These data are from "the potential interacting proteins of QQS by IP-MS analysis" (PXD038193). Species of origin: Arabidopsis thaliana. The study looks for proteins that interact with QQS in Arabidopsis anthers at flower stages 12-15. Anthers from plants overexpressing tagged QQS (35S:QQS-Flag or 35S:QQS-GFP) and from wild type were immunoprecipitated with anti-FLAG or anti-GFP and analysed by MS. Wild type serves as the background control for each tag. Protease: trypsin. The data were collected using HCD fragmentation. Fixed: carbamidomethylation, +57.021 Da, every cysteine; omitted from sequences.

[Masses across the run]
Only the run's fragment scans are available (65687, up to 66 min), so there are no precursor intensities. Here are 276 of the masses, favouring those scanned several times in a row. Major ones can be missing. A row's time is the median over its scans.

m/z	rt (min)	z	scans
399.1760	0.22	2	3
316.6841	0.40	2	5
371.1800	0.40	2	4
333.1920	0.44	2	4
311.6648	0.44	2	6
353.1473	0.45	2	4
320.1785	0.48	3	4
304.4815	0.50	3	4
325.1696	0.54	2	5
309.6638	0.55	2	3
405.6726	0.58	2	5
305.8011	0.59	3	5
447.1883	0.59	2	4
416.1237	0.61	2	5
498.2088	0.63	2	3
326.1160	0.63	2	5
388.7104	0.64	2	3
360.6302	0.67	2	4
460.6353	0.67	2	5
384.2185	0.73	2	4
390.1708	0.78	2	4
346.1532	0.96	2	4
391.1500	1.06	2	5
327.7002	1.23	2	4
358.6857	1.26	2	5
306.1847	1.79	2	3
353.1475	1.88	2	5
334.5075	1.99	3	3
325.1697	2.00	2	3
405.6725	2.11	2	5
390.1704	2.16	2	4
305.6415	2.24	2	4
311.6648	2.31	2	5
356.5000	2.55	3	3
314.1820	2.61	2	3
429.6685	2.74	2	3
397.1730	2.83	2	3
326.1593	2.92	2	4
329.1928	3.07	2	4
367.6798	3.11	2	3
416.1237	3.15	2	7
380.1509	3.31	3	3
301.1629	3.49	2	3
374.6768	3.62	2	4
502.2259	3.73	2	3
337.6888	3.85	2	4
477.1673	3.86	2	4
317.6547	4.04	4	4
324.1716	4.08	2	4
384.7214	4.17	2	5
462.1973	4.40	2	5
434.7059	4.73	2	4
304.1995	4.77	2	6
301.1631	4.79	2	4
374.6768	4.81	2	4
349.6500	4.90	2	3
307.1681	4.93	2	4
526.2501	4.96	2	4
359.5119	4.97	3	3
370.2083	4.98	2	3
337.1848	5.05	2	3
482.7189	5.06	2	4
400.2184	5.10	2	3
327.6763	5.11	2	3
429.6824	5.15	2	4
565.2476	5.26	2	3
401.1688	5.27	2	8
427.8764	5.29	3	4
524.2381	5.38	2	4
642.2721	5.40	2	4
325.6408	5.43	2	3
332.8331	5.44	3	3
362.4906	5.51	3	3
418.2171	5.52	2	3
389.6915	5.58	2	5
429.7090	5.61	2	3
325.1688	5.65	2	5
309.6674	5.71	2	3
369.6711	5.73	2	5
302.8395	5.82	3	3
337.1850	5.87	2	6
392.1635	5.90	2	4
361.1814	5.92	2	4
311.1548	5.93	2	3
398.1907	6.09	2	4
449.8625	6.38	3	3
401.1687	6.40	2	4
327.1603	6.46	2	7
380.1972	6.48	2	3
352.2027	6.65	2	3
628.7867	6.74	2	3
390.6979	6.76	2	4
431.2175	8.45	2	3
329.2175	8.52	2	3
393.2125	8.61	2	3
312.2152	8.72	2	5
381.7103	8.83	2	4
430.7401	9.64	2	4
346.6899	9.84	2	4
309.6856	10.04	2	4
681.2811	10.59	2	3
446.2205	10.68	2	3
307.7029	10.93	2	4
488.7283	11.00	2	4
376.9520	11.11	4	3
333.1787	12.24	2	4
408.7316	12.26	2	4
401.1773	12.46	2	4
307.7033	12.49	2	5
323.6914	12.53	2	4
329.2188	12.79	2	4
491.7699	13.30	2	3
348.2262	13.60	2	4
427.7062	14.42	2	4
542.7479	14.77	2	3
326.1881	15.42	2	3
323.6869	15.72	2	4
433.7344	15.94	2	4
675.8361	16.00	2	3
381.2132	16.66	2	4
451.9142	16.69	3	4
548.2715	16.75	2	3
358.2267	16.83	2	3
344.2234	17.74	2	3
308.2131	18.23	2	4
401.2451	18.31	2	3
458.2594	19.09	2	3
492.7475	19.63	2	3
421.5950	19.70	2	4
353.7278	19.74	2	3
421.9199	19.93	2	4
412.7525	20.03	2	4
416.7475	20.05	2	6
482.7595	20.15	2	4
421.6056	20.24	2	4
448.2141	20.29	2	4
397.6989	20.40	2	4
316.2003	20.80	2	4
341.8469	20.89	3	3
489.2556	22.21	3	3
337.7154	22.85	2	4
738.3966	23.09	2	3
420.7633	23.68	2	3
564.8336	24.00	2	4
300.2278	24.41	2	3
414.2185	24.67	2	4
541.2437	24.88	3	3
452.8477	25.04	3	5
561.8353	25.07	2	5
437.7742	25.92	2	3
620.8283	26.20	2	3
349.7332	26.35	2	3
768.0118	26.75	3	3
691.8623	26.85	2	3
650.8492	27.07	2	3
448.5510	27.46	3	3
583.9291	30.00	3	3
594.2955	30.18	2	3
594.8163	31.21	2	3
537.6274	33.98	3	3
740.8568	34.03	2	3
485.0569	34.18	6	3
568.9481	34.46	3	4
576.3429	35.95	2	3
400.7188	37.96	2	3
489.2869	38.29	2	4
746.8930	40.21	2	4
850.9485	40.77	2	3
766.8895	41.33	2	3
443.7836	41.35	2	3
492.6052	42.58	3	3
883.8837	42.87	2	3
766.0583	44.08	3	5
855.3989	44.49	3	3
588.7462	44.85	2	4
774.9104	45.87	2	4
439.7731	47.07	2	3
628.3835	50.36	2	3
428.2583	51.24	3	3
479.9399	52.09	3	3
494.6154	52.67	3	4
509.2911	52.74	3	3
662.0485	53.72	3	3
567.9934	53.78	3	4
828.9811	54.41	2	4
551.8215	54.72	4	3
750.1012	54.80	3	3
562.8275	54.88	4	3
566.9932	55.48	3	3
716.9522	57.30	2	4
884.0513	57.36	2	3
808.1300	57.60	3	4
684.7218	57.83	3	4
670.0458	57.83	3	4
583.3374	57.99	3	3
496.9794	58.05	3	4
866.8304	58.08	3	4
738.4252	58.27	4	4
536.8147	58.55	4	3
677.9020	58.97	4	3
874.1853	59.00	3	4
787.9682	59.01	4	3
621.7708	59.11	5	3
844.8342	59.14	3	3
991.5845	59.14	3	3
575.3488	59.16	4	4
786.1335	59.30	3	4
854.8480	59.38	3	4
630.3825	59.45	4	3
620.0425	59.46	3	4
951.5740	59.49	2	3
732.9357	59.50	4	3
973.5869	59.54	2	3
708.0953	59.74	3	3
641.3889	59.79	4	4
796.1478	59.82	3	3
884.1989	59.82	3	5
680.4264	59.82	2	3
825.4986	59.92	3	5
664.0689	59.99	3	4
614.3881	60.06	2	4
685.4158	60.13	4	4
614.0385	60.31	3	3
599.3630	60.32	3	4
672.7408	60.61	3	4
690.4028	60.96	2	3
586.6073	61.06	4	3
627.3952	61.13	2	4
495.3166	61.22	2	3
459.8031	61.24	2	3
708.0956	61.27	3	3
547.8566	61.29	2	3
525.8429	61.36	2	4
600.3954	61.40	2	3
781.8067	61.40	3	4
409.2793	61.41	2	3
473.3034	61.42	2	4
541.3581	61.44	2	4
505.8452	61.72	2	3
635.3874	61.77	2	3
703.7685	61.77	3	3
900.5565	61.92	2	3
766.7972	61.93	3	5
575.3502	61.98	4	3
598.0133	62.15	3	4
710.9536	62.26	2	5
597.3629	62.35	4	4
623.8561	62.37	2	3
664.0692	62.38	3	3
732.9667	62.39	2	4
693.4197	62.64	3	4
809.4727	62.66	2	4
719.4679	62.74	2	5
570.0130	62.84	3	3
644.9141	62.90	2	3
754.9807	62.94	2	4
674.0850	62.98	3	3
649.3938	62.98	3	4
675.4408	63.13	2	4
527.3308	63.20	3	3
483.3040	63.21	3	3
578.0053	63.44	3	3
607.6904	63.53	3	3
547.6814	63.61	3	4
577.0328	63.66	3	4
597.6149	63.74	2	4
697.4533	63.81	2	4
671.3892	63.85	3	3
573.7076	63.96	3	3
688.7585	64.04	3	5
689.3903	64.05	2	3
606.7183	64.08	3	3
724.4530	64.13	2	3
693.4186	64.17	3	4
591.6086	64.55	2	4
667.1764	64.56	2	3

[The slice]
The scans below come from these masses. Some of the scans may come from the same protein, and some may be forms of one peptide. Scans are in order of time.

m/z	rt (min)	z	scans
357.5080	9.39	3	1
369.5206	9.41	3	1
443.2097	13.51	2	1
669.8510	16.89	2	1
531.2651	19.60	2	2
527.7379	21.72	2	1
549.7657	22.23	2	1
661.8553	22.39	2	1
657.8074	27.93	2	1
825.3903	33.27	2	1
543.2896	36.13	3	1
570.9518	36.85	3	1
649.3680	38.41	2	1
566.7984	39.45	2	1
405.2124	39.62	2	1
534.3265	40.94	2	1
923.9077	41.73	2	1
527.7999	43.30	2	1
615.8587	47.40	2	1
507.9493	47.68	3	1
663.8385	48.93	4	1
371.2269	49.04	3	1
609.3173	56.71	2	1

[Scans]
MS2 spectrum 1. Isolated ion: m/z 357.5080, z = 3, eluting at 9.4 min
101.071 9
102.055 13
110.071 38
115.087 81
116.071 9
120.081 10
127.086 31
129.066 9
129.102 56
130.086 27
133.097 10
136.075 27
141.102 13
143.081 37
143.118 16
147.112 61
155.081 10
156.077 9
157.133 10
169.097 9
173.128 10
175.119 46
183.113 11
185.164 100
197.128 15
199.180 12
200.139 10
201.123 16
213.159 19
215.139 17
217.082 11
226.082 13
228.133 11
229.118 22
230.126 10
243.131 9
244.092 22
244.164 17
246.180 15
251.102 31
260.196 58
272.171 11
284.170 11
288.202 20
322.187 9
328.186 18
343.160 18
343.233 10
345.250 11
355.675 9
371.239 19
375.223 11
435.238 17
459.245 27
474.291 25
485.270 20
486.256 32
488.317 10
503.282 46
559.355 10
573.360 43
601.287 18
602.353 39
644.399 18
Leading candidate: NLDESIDHK, 55% or NEDHLSDLK, 5%
More than one sequence is compatible with the scan.
Fragment ions under the best match: {"immonium E": 102.055, "immonium H": 110.071, "y1-H2O": 129.102, "y1-NH3": 130.086, "y1": 147.112, "a2": 200.139, "b2": 228.133, "y2": 284.170, "b3": 343.160, "y6-H2O^2": 355.675}

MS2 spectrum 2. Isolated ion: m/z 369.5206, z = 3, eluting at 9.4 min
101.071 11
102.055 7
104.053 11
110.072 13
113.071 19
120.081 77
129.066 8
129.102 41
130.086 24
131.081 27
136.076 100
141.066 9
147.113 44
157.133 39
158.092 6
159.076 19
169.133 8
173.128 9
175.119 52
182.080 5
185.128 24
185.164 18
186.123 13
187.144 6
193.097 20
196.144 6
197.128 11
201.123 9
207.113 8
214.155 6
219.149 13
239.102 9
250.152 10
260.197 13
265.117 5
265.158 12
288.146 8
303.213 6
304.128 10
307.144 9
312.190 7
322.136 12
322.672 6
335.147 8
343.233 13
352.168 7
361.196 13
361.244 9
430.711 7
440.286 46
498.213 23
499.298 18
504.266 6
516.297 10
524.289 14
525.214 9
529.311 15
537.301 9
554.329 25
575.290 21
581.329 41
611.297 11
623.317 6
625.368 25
Leading candidate: FVTDDPEKR, 99%
Fragment ions: {"immonium E": 102.055, "immonium F": 120.081, "y1-NH3": 158.092, "y1": 175.119, "a2": 219.149, "y4^2": 265.158, "y2": 303.213, "y5^2": 322.672, "y7^2": 430.711, "y4": 529.311}

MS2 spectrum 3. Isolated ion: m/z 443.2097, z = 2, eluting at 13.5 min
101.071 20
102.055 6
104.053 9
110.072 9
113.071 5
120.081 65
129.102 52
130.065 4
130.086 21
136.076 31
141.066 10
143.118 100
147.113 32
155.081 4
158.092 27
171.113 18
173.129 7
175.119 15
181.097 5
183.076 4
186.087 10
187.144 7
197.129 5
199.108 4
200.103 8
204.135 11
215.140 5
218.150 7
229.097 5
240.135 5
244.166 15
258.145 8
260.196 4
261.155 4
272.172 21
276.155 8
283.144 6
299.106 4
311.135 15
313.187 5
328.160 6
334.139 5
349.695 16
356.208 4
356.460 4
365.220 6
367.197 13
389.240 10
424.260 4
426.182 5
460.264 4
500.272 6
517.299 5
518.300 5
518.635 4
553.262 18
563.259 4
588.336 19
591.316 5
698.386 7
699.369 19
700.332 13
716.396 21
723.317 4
Leading candidate: NAFGEYGK, 99%
Fragment ions: {"immonium E": 102.055, "immonium F": 120.081, "y1-H2O": 129.102, "y1-NH3": 130.086, "immonium Y": 136.076, "y1": 147.113, "a2": 158.092, "b2": 186.087, "y2": 204.135, "int FGE": 334.139, "y3": 367.197, "y5": 553.262, "y6": 700.332}

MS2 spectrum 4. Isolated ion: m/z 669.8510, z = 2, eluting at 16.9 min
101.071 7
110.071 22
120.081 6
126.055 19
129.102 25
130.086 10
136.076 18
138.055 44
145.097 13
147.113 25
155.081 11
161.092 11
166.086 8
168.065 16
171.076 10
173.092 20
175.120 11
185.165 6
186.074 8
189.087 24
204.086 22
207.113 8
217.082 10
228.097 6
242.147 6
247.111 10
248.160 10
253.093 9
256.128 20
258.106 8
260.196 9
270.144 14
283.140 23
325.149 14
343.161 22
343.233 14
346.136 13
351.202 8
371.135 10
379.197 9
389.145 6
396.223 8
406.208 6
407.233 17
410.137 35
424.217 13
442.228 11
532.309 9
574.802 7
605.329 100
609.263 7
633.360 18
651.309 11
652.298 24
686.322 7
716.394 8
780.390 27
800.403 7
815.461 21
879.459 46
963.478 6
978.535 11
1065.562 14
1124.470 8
Leading candidate: ATTSVVM(+15.99)TGNLTK, 99%
Fragment ions: {"y1-H2O": 129.102, "y1-NH3": 130.086, "a2": 145.097, "y1": 147.113, "b2-H2O": 155.081, "b2": 173.092, "y2": 248.160, "b3-H2O": 256.128, "b4-H2O": 343.161, "y3-H2O": 343.233, "b5-H2O": 442.228, "y5": 532.309, "y11-H2O^2": 574.802, "y6": 633.360, "y7-CH4SO": 716.394, "y7": 780.390, "y8-CH4SO": 815.461, "y8": 879.459, "y9": 978.535, "y10": 1065.562}

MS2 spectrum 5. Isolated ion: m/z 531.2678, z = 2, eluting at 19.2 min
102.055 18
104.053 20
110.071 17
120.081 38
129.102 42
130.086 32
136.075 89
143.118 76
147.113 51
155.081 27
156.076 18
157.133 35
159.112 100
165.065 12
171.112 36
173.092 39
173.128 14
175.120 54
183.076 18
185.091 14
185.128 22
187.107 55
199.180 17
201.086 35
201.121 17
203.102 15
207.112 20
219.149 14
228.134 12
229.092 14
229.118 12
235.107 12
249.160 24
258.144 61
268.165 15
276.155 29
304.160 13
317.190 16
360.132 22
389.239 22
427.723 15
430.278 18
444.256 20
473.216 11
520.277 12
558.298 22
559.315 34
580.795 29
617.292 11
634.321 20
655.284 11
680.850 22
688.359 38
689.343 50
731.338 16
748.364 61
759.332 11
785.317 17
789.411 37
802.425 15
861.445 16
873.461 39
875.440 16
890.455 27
Leading candidate: EAINNMIEK, 99%
Fragment ions: {"a1": 102.055, "immonium M": 104.053, "y1-H2O": 129.102, "y1-NH3": 130.086, "y1": 147.113, "a2": 173.092, "b2-H2O": 183.076, "b2": 201.086, "y2-H2O": 258.144, "y2": 276.155, "int NNM": 360.132, "y3": 389.239, "int INNM": 473.216, "y4": 520.277, "y5-NH3": 617.292, "y5": 634.321, "b6-H2O": 655.284, "y6-NH3": 731.338, "y6": 748.364, "y7": 861.445}

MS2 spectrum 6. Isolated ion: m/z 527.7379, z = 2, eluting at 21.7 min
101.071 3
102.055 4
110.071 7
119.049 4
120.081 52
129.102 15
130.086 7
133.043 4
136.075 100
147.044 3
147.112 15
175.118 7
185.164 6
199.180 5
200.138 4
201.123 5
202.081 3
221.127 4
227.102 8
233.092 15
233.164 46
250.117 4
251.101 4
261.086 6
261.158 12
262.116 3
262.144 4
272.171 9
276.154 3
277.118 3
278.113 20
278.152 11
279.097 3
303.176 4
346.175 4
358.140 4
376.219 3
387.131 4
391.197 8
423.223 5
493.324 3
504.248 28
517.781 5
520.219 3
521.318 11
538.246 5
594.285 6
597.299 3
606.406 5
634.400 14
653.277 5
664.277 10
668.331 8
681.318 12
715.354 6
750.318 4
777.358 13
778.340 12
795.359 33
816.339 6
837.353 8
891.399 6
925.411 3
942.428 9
Leading candidate: YNLCPEMK, 99%
Fragment ions: {"immonium E": 102.055, "y1-H2O": 129.102, "y1-NH3": 130.086, "immonium C(cam)": 133.043, "immonium Y": 136.075, "y1": 147.112, "a2": 250.117, "b2-NH3": 261.086, "b2": 278.113, "y2": 278.152, "int PEM": 358.140, "int CPE": 387.131, "b3": 391.197, "y4": 504.248, "y5": 664.277, "y6": 777.358, "y7": 891.399}

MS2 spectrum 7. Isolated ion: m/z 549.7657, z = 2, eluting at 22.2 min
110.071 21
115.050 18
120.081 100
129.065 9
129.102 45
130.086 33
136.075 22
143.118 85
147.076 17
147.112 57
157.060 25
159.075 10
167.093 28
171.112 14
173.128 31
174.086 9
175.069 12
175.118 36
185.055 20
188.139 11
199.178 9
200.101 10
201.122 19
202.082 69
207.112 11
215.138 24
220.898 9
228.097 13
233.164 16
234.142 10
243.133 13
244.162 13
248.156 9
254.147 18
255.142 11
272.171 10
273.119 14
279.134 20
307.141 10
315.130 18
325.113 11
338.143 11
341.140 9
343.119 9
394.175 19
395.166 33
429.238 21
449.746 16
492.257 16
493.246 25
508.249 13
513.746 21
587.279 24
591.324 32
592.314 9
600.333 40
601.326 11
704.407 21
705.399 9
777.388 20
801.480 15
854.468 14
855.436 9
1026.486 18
Leading candidate: SSFGNIVSCK, 99%
Fragment ions: {"immonium F": 120.081, "y1-H2O": 129.102, "y1-NH3": 130.086, "a2": 147.076, "y1": 147.112, "b2-H2O": 157.060, "b2": 175.069, "y2": 307.141, "y3": 394.175, "y4": 493.246, "y7": 777.388}

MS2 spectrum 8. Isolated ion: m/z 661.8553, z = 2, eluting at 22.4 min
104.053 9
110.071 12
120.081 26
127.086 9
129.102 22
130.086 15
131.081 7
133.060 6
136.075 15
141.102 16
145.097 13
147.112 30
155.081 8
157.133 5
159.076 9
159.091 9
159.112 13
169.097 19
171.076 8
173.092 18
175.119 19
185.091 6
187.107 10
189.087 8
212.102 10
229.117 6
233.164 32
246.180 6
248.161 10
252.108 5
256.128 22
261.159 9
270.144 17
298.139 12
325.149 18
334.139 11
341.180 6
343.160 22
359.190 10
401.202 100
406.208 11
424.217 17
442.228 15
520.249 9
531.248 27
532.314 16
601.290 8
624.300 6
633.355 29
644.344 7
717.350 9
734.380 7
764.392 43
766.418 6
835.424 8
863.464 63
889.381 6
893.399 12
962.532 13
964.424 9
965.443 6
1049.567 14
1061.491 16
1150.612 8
Relative to scan 4, the neutral mass is about 15.99 Da lighter. The peaks in common include that scan's b2, y1, y2 and y6. Shifted by that mass: scan 4's y7 to 764.392, y8 to 863.464, y9 to 962.532, y10 to 1049.567.
Leading candidate: ATTSVVMTGNLTK, 99%
Fragment ions: {"immonium M": 104.053, "y1-H2O": 129.102, "y1-NH3": 130.086, "a2": 145.097, "y1": 147.112, "b2-H2O": 155.081, "b2": 173.092, "y2": 248.161, "b3-H2O": 256.128, "b4-H2O": 343.160, "b5-H2O": 442.228, "y6": 633.355, "y7": 764.392, "y8": 863.464, "y9": 962.532, "y10": 1049.567, "y11": 1150.612}

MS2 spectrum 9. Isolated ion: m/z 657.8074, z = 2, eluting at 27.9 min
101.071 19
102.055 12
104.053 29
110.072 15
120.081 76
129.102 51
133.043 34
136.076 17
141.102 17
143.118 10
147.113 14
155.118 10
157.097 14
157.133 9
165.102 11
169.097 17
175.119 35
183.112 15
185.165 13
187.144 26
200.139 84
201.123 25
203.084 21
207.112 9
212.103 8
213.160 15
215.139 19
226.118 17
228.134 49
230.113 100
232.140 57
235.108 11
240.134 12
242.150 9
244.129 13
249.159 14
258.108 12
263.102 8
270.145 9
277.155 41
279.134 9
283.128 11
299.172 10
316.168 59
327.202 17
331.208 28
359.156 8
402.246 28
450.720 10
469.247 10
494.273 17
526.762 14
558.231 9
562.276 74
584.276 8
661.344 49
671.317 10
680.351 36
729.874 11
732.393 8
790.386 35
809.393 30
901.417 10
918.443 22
Leading candidate: FDDKEWYVGR, 99%
Fragment ions: {"immonium E": 102.055, "immonium F": 120.081, "immonium Y": 136.076, "y1": 175.119, "y2": 232.140, "a2": 235.108, "b2": 263.102, "y3": 331.208, "int DDK": 359.156, "y7^2": 469.247, "y4": 494.273, "y8^2": 526.762, "y9^2": 584.276, "y5": 680.351, "y6": 809.393}

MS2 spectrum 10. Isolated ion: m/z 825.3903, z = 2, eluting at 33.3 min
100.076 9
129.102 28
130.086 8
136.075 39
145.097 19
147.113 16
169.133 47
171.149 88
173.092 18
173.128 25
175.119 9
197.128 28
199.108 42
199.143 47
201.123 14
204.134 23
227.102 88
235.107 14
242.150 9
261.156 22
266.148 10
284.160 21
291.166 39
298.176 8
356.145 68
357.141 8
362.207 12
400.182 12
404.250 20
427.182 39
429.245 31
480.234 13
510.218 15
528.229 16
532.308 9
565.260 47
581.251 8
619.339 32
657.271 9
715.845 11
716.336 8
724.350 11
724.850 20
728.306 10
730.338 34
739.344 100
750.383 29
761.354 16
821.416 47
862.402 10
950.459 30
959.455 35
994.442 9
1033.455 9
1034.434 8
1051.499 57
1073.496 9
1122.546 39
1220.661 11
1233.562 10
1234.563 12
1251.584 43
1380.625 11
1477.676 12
Leading candidate: ATPEEATEAMSQLSGK, 99%
Fragment ions: {"y1-H2O": 129.102, "y1-NH3": 130.086, "a2": 145.097, "y1": 147.113, "b2": 173.092, "int LS-CO": 173.128, "int TP": 199.108, "int LS": 201.123, "y2": 204.134, "int PE": 227.102, "a3": 242.150, "y3": 291.166, "int PEE": 356.145, "y4": 404.250, "int PEEA": 427.182, "b5-H2O": 510.218, "b5": 528.229, "y5": 532.308, "b6-H2O": 581.251, "y6": 619.339, "int PEEATE": 657.271, "y14-H2O^2": 730.338, "y14^2": 739.344, "y7": 750.383, "y8": 821.416, "y9": 950.459, "y10": 1051.499, "y11": 1122.546, "y12-NH3": 1234.563, "y12": 1251.584, "y13": 1380.625, "y14": 1477.676}

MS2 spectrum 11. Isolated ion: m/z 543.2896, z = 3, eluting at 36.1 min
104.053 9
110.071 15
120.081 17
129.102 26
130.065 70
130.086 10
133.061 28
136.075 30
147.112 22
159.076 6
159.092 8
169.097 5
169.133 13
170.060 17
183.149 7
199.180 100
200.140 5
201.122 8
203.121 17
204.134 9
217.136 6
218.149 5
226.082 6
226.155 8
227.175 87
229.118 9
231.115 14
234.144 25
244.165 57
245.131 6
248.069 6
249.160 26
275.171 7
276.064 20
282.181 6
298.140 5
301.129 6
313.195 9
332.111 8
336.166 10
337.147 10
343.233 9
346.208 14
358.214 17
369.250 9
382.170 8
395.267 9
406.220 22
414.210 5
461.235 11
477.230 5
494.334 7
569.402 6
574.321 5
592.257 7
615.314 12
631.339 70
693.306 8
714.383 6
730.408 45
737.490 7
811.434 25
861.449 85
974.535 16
Leading candidate: DCIYHTTPALIVPK, 90%
Fragment ions: {"immonium H": 110.071, "y1-H2O": 129.102, "y1-NH3": 130.086, "immonium Y": 136.075, "y1": 147.112, "y2-H2O": 226.155, "y2": 244.165, "a2": 248.069, "b2": 276.064, "y3": 343.233, "y7^2": 369.250, "y5": 569.402, "y7": 737.490}

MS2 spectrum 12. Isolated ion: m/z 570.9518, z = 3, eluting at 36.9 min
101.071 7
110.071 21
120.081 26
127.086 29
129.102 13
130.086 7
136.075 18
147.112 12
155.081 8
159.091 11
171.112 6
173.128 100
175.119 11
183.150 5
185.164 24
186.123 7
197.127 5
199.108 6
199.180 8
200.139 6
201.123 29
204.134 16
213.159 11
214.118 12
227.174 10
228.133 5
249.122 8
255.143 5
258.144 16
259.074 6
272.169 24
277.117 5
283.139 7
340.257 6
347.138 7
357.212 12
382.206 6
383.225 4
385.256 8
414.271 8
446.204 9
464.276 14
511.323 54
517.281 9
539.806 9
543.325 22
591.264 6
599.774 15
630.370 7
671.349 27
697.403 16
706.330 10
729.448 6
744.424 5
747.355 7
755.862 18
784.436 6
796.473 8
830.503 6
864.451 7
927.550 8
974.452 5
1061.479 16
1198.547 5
Leading candidate: SLVNVHSCENWLPR, 99%
Fragment ions: {"immonium H": 110.071, "immonium W": 159.091, "a2": 173.128, "y1": 175.119, "b2": 201.123, "y2-NH3": 255.143, "y2": 272.169, "y3": 385.256, "y9-NH3^2": 591.264, "y9^2": 599.774, "y11^2": 706.330, "y12-NH3^2": 747.355, "y12^2": 755.862, "y7": 974.452, "y8": 1061.479, "y9": 1198.547}

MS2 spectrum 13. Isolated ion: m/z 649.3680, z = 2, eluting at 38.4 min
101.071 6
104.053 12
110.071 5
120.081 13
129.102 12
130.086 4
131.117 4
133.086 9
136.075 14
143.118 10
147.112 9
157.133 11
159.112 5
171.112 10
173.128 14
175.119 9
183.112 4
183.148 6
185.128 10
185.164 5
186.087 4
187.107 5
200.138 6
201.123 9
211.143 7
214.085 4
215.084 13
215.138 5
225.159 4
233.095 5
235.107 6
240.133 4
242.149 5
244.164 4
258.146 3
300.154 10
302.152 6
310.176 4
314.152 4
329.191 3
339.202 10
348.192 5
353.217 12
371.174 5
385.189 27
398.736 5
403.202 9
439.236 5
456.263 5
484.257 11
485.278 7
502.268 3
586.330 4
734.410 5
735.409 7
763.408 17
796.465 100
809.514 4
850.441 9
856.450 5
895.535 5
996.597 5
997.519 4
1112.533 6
Leading candidate: GIMTVPLTPAAAR, 99%
Fragment ions: {"immonium M": 104.053, "a2": 143.118, "b2": 171.112, "y1": 175.119, "int PAA": 240.133, "b3": 302.152, "b4-H2O": 385.189, "y8^2": 398.736, "b4": 403.202, "b5-H2O": 484.257, "y5": 485.278, "b5": 502.268, "y6": 586.330, "y8": 796.465, "y9": 895.535}

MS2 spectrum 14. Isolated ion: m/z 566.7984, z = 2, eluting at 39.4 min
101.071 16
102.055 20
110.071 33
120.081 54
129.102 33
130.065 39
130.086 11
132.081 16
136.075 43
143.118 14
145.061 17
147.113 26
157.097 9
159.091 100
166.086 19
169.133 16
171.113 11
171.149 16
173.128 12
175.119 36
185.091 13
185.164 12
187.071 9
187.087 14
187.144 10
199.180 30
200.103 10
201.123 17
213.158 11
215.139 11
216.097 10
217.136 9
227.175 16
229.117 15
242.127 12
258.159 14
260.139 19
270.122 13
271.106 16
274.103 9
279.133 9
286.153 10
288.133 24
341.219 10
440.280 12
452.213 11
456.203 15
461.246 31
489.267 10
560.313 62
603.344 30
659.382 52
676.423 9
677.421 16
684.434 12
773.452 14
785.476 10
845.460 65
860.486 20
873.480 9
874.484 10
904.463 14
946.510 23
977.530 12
Leading candidate: WTWVVTANR, 99%
Fragment ions: {"immonium W": 159.091, "y1": 175.119, "a2": 260.139, "b2-H2O": 270.122, "b2": 288.133, "b3-H2O": 456.203, "y4": 461.246, "y5": 560.313, "y6": 659.382, "y7": 845.460, "y8": 946.510}

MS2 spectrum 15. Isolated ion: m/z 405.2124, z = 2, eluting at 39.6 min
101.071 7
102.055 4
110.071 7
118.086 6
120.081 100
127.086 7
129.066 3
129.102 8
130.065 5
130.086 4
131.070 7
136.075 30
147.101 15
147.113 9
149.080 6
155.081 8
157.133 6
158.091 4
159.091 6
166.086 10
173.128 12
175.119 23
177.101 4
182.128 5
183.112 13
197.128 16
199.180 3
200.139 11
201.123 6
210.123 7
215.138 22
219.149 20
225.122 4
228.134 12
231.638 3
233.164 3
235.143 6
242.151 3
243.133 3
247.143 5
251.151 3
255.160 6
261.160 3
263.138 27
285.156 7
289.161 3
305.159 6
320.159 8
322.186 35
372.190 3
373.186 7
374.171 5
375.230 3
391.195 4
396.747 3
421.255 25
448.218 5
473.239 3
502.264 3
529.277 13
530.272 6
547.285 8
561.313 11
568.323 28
Leading candidate: QVYVGPF, 98%
Fragment ions: {"a1": 101.071, "immonium F": 120.081, "immonium Y": 136.075, "y1": 166.086, "a2": 200.139, "b2-H2O": 210.123, "b2": 228.134, "y2": 263.138, "y3": 320.159, "b3-H2O": 373.186, "b3-NH3": 374.171, "b3": 391.195, "b4-NH3": 473.239, "b5-H2O": 529.277, "b5": 547.285}

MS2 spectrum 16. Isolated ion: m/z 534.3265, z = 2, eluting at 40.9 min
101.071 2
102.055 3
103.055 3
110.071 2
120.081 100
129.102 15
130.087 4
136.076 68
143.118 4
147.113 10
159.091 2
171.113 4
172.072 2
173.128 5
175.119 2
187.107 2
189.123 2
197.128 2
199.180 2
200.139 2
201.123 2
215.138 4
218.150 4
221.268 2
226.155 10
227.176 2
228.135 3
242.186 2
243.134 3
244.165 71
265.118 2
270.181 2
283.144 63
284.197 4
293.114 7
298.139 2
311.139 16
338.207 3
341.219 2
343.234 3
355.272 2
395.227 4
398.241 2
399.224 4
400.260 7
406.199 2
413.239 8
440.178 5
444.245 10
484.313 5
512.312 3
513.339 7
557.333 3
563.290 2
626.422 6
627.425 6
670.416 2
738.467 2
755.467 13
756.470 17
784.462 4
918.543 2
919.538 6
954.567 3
Leading candidate: IGINLLPEAK, 90%
Fragment ions: {"immonium E": 102.055, "y1-H2O": 129.102, "y1-NH3": 130.087, "a2": 143.118, "y1": 147.113, "b2": 171.113, "y2-H2O": 200.139, "y2-NH3": 201.123, "y2": 218.150, "b3": 284.197, "b4": 398.241, "y4": 444.245, "y5": 557.333, "y6": 670.416, "y7": 784.462, "y9": 954.567}

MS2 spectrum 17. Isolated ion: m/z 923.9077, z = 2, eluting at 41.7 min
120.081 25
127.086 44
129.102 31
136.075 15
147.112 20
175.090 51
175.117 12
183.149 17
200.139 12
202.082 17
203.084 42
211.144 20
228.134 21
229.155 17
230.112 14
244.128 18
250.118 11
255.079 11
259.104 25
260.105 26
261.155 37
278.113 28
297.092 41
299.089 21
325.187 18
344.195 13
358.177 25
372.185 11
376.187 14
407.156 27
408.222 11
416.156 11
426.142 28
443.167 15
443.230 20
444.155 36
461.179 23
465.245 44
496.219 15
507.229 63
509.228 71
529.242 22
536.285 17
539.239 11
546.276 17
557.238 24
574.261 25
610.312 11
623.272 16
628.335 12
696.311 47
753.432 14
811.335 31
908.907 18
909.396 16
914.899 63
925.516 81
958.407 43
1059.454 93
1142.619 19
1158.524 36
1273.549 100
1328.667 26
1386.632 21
Leading candidate: AMGSNIDVTFDCAGFNK, 99%
Fragment ions: {"immonium F": 120.081, "y1-H2O": 129.102, "y1": 147.112, "a2": 175.090, "int NI-CO": 200.139, "int SN": 202.082, "b2": 203.084, "int NI": 228.134, "y2-NH3": 244.128, "int GSN": 259.104, "b3": 260.105, "y2": 261.155, "int GSNI": 372.185, "y3": 408.222, "b5-H2O": 443.167, "b5-NH3": 444.155, "b5": 461.179, "y4": 465.245, "y5": 536.285, "b6-NH3": 557.238, "b6": 574.261, "y6": 696.311, "y7": 811.335, "parent-H2O^2": 914.899, "y8": 958.407, "y9": 1059.454, "y10": 1158.524, "y11": 1273.549, "y12": 1386.632}

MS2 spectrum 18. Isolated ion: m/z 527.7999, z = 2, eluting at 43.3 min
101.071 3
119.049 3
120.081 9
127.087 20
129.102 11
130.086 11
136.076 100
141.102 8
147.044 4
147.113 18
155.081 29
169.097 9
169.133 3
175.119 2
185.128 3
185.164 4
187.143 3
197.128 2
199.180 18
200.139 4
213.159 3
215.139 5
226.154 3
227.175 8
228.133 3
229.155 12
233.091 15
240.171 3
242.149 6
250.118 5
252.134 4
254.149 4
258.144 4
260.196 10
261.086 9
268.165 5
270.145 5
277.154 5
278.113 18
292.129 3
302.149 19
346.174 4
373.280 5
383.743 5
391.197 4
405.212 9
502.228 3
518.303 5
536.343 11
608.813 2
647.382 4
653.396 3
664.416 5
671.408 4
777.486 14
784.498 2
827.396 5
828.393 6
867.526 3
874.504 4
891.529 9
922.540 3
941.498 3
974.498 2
Leading candidate: YNLQYLLK, 99%
Fragment ions: {"immonium Q": 101.071, "y1-H2O": 129.102, "y1-NH3": 130.086, "immonium Y": 136.076, "y1": 147.113, "int LL-CO": 199.180, "int NL-CO": 200.139, "int LL": 227.175, "int NL": 228.133, "int LQ": 242.149, "a2": 250.118, "y2": 260.196, "b2-NH3": 261.086, "int YL": 277.154, "b2": 278.113, "int QY": 292.129, "y3": 373.280, "b3": 391.197, "int LQY": 405.212, "b4-NH3": 502.228, "y4": 536.343, "y6": 777.486, "y7-NH3": 874.504, "y7": 891.529}

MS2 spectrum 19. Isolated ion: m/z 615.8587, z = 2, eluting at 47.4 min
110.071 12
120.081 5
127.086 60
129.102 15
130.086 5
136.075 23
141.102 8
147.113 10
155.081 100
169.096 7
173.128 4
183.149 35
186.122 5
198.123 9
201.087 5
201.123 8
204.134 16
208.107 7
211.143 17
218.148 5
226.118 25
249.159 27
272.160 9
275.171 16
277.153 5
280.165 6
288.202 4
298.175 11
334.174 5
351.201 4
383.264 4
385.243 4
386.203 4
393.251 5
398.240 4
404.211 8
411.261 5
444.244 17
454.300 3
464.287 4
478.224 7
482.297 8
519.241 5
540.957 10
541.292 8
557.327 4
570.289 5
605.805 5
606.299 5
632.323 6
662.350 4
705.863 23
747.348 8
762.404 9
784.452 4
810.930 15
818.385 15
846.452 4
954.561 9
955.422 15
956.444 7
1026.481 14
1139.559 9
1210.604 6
Compared with scan 16, the neutral mass is about 163.06 Da heavier. The peaks in common include scan 16's y1, y2, y4, y5, y7 and y9. Moved by the same mass: scan 16's b2 to 334.174 (b3 here).
Leading candidate: YIGINLLPEAK, 95%
Fragment ions: {"y1-H2O": 129.102, "y1-NH3": 130.086, "immonium Y": 136.075, "y1": 147.113, "y2-NH3": 201.123, "y2": 218.148, "a2": 249.159, "b2": 277.153, "b3": 334.174, "y4": 444.244, "y5": 557.327, "y7": 784.452, "y9": 954.561}

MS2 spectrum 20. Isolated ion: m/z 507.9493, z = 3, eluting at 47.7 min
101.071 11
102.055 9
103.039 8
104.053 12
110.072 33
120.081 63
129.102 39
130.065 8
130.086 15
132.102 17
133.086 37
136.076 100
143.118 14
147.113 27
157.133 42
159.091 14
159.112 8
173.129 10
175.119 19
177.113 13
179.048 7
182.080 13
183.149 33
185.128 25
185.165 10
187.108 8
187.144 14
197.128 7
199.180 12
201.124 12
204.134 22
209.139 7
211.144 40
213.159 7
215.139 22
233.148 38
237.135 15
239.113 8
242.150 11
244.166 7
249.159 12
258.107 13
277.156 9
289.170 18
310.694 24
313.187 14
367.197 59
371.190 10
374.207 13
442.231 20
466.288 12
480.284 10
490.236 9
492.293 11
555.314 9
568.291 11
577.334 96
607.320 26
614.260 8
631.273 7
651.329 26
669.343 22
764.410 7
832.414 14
Leading candidate: AIQELNYIPLYGK, 99%
Fragment ions: {"immonium Q": 101.071, "immonium E": 102.055, "y1-H2O": 129.102, "y1-NH3": 130.086, "immonium Y": 136.076, "y1": 147.113, "a2": 157.133, "b2": 185.128, "y2-NH3": 187.108, "y2": 204.134, "y5^2": 289.170, "b3": 313.187, "y3": 367.197, "int IQE": 371.190, "int YIP": 374.207, "b4": 442.231, "y4": 480.284, "b5": 555.314, "y5": 577.334, "b7": 832.414}

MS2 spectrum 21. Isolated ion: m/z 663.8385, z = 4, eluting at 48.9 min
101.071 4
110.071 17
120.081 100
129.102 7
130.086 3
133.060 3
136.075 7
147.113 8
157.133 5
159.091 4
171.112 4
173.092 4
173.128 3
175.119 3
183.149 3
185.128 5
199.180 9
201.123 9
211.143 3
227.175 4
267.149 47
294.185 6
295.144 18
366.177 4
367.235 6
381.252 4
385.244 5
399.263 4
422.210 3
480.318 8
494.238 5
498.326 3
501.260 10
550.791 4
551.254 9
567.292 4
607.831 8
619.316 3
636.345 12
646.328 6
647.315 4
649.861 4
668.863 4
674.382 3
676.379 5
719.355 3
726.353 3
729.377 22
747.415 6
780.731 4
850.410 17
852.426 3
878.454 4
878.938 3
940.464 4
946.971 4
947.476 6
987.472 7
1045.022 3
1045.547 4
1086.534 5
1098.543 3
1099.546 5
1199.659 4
Leading candidate: FFATPPVHGSLANQVVHPADLCFK, 99%
Fragment ions: {"immonium Q": 101.071, "immonium H": 110.071, "immonium F": 120.081, "y1-H2O": 129.102, "y1-NH3": 130.086, "y1": 147.113, "int LA-CO": 157.133, "int AT": 173.092, "int SL-CO": 173.128, "int LA": 185.128, "int SL": 201.123, "a2": 267.149, "y2": 294.185, "b2": 295.144, "b3": 366.177, "y8^2": 494.238, "y4": 567.292, "y20^3": 729.377, "y7": 850.410, "y16^2": 878.454, "y17^2": 946.971, "y17^2+i": 947.476, "y8": 987.472, "y19^2": 1045.022, "y9": 1086.534}

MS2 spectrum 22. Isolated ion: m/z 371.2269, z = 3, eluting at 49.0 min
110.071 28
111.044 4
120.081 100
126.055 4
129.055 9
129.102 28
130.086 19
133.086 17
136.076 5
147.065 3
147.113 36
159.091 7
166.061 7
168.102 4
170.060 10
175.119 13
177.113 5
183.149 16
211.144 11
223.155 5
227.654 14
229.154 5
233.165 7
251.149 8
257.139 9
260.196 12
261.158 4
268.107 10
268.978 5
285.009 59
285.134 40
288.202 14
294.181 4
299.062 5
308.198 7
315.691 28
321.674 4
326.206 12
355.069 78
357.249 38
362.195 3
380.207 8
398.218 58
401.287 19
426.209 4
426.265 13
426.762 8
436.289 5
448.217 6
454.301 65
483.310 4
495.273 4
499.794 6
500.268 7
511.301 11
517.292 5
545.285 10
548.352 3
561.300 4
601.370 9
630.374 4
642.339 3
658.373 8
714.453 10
Leading candidate: LFHLFPPLK, 99%
Fragment ions: {"immonium H": 110.071, "immonium F": 120.081, "y1-H2O": 129.102, "y1-NH3": 130.086, "y1": 147.113, "int PL-CO": 183.149, "int PL": 211.144, "int HL-CO": 223.155, "y4^2": 227.654, "a2": 233.165, "int HL": 251.149, "int FH-CO": 257.139, "y2": 260.196, "b2": 261.158, "int FH": 285.134, "int PPL": 308.198, "y3": 357.249, "b3-H2O": 380.207, "b3": 398.218, "y4-H2O": 436.289, "y4": 454.301, "a4": 483.310, "int HLFP": 495.273, "y8^2": 499.794, "b4": 511.301, "int FHLF": 545.285, "y5": 601.370, "a5": 630.374, "b5": 658.373, "y6": 714.453}

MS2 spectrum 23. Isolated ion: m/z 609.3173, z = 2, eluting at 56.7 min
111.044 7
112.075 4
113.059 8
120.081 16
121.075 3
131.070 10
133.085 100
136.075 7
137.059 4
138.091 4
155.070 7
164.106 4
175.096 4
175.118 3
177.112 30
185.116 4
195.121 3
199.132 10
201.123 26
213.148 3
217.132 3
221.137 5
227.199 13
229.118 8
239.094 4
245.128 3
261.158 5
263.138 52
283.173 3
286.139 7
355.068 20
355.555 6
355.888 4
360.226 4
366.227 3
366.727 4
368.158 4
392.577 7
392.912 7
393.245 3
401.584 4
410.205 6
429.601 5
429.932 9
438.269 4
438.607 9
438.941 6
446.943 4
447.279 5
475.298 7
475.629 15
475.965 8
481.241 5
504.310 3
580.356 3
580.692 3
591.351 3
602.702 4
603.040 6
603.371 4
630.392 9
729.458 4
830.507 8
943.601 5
Leading candidate: DLGYFLVFPF, 35%
Fragment ions: {"immonium F": 120.081, "immonium Y": 136.075, "a2": 201.123, "b2": 229.118, "y2-H2O": 245.128, "y2": 263.138, "b3": 286.139, "int FLV": 360.226, "int GYF": 368.158, "y3": 410.205, "int LGYF": 481.241}

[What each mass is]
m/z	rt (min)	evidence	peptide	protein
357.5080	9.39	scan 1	NLDESIDHK (uncertain)	PAB2, if the peptide is right
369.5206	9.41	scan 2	FVTDDPEKR	CER1
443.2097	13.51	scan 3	NAFGEYGK	PAB2
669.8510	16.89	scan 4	ATTSVVM(+15.99)TGNLTK	CER1
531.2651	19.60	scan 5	EAINNMIEK	CER1
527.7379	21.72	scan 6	YNLCPEMK	SDH
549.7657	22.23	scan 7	SSFGNIVSCK	PAB2
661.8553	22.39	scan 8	ATTSVVMTGNLTK	CER1
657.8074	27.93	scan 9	FDDKEWYVGR	PAB2
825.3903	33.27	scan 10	ATPEEATEAMSQLSGK	PAB2
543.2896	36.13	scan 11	DCIYHTTPALIVPK	CER1
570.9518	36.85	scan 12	SLVNVHSCENWLPR	CER1
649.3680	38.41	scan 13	GIMTVPLTPAAAR	SDH
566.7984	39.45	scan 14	WTWVVTANR	EIF(ISO)4E
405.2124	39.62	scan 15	QVYVGPF	PAB2 (or a close relative)
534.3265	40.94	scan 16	IGINLLPEAK	CER1
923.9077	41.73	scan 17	AMGSNIDVTFDCAGFNK	SDH
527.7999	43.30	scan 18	YNLQYLLK	CER1
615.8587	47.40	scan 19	YIGINLLPEAK	CER1
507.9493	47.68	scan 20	AIQELNYIPLYGK	PAB2
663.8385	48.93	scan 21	FFATPPVHGSLANQVVHPADLCFK	SDH
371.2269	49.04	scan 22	LFHLFPPLK	CER1 (or a close relative)
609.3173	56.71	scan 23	DLGYFLVFPF (only a guess)	CER1, if the peptide is right

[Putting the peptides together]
- Scans 2, 4, 5, 8, 11, 12, 16, 18, 19 and 22: 9 peptides of Very-long-chain aldehyde decarbonylase CER1 (CER1, F4HVY0). These scans cover residues 35-43, 107-117, 231-239, 368-375, 379-387, 447-459 and 546-573 of its 625 residues. 1 of the peptides could also come from a close relative. Scan 23 may belong here too.
- Scans 3, 7, 9, 10, 15 and 20: 6 peptides of Polyadenylate-binding protein 2 (PAB2, P42731). These scans cover residues 93-105, 145-154, 193-199, 233-240, 280-289 and 366-381 of its 629 residues. 1 of the peptides could also come from a close relative. Scan 1 may belong here too.
- Scans 6, 13, 17 and 21: 4 peptides of Sorbitol dehydrogenase (SDH, Q9FJ95). These scans cover residues 120-151, 250-266 and 289-301 of its 364 residues.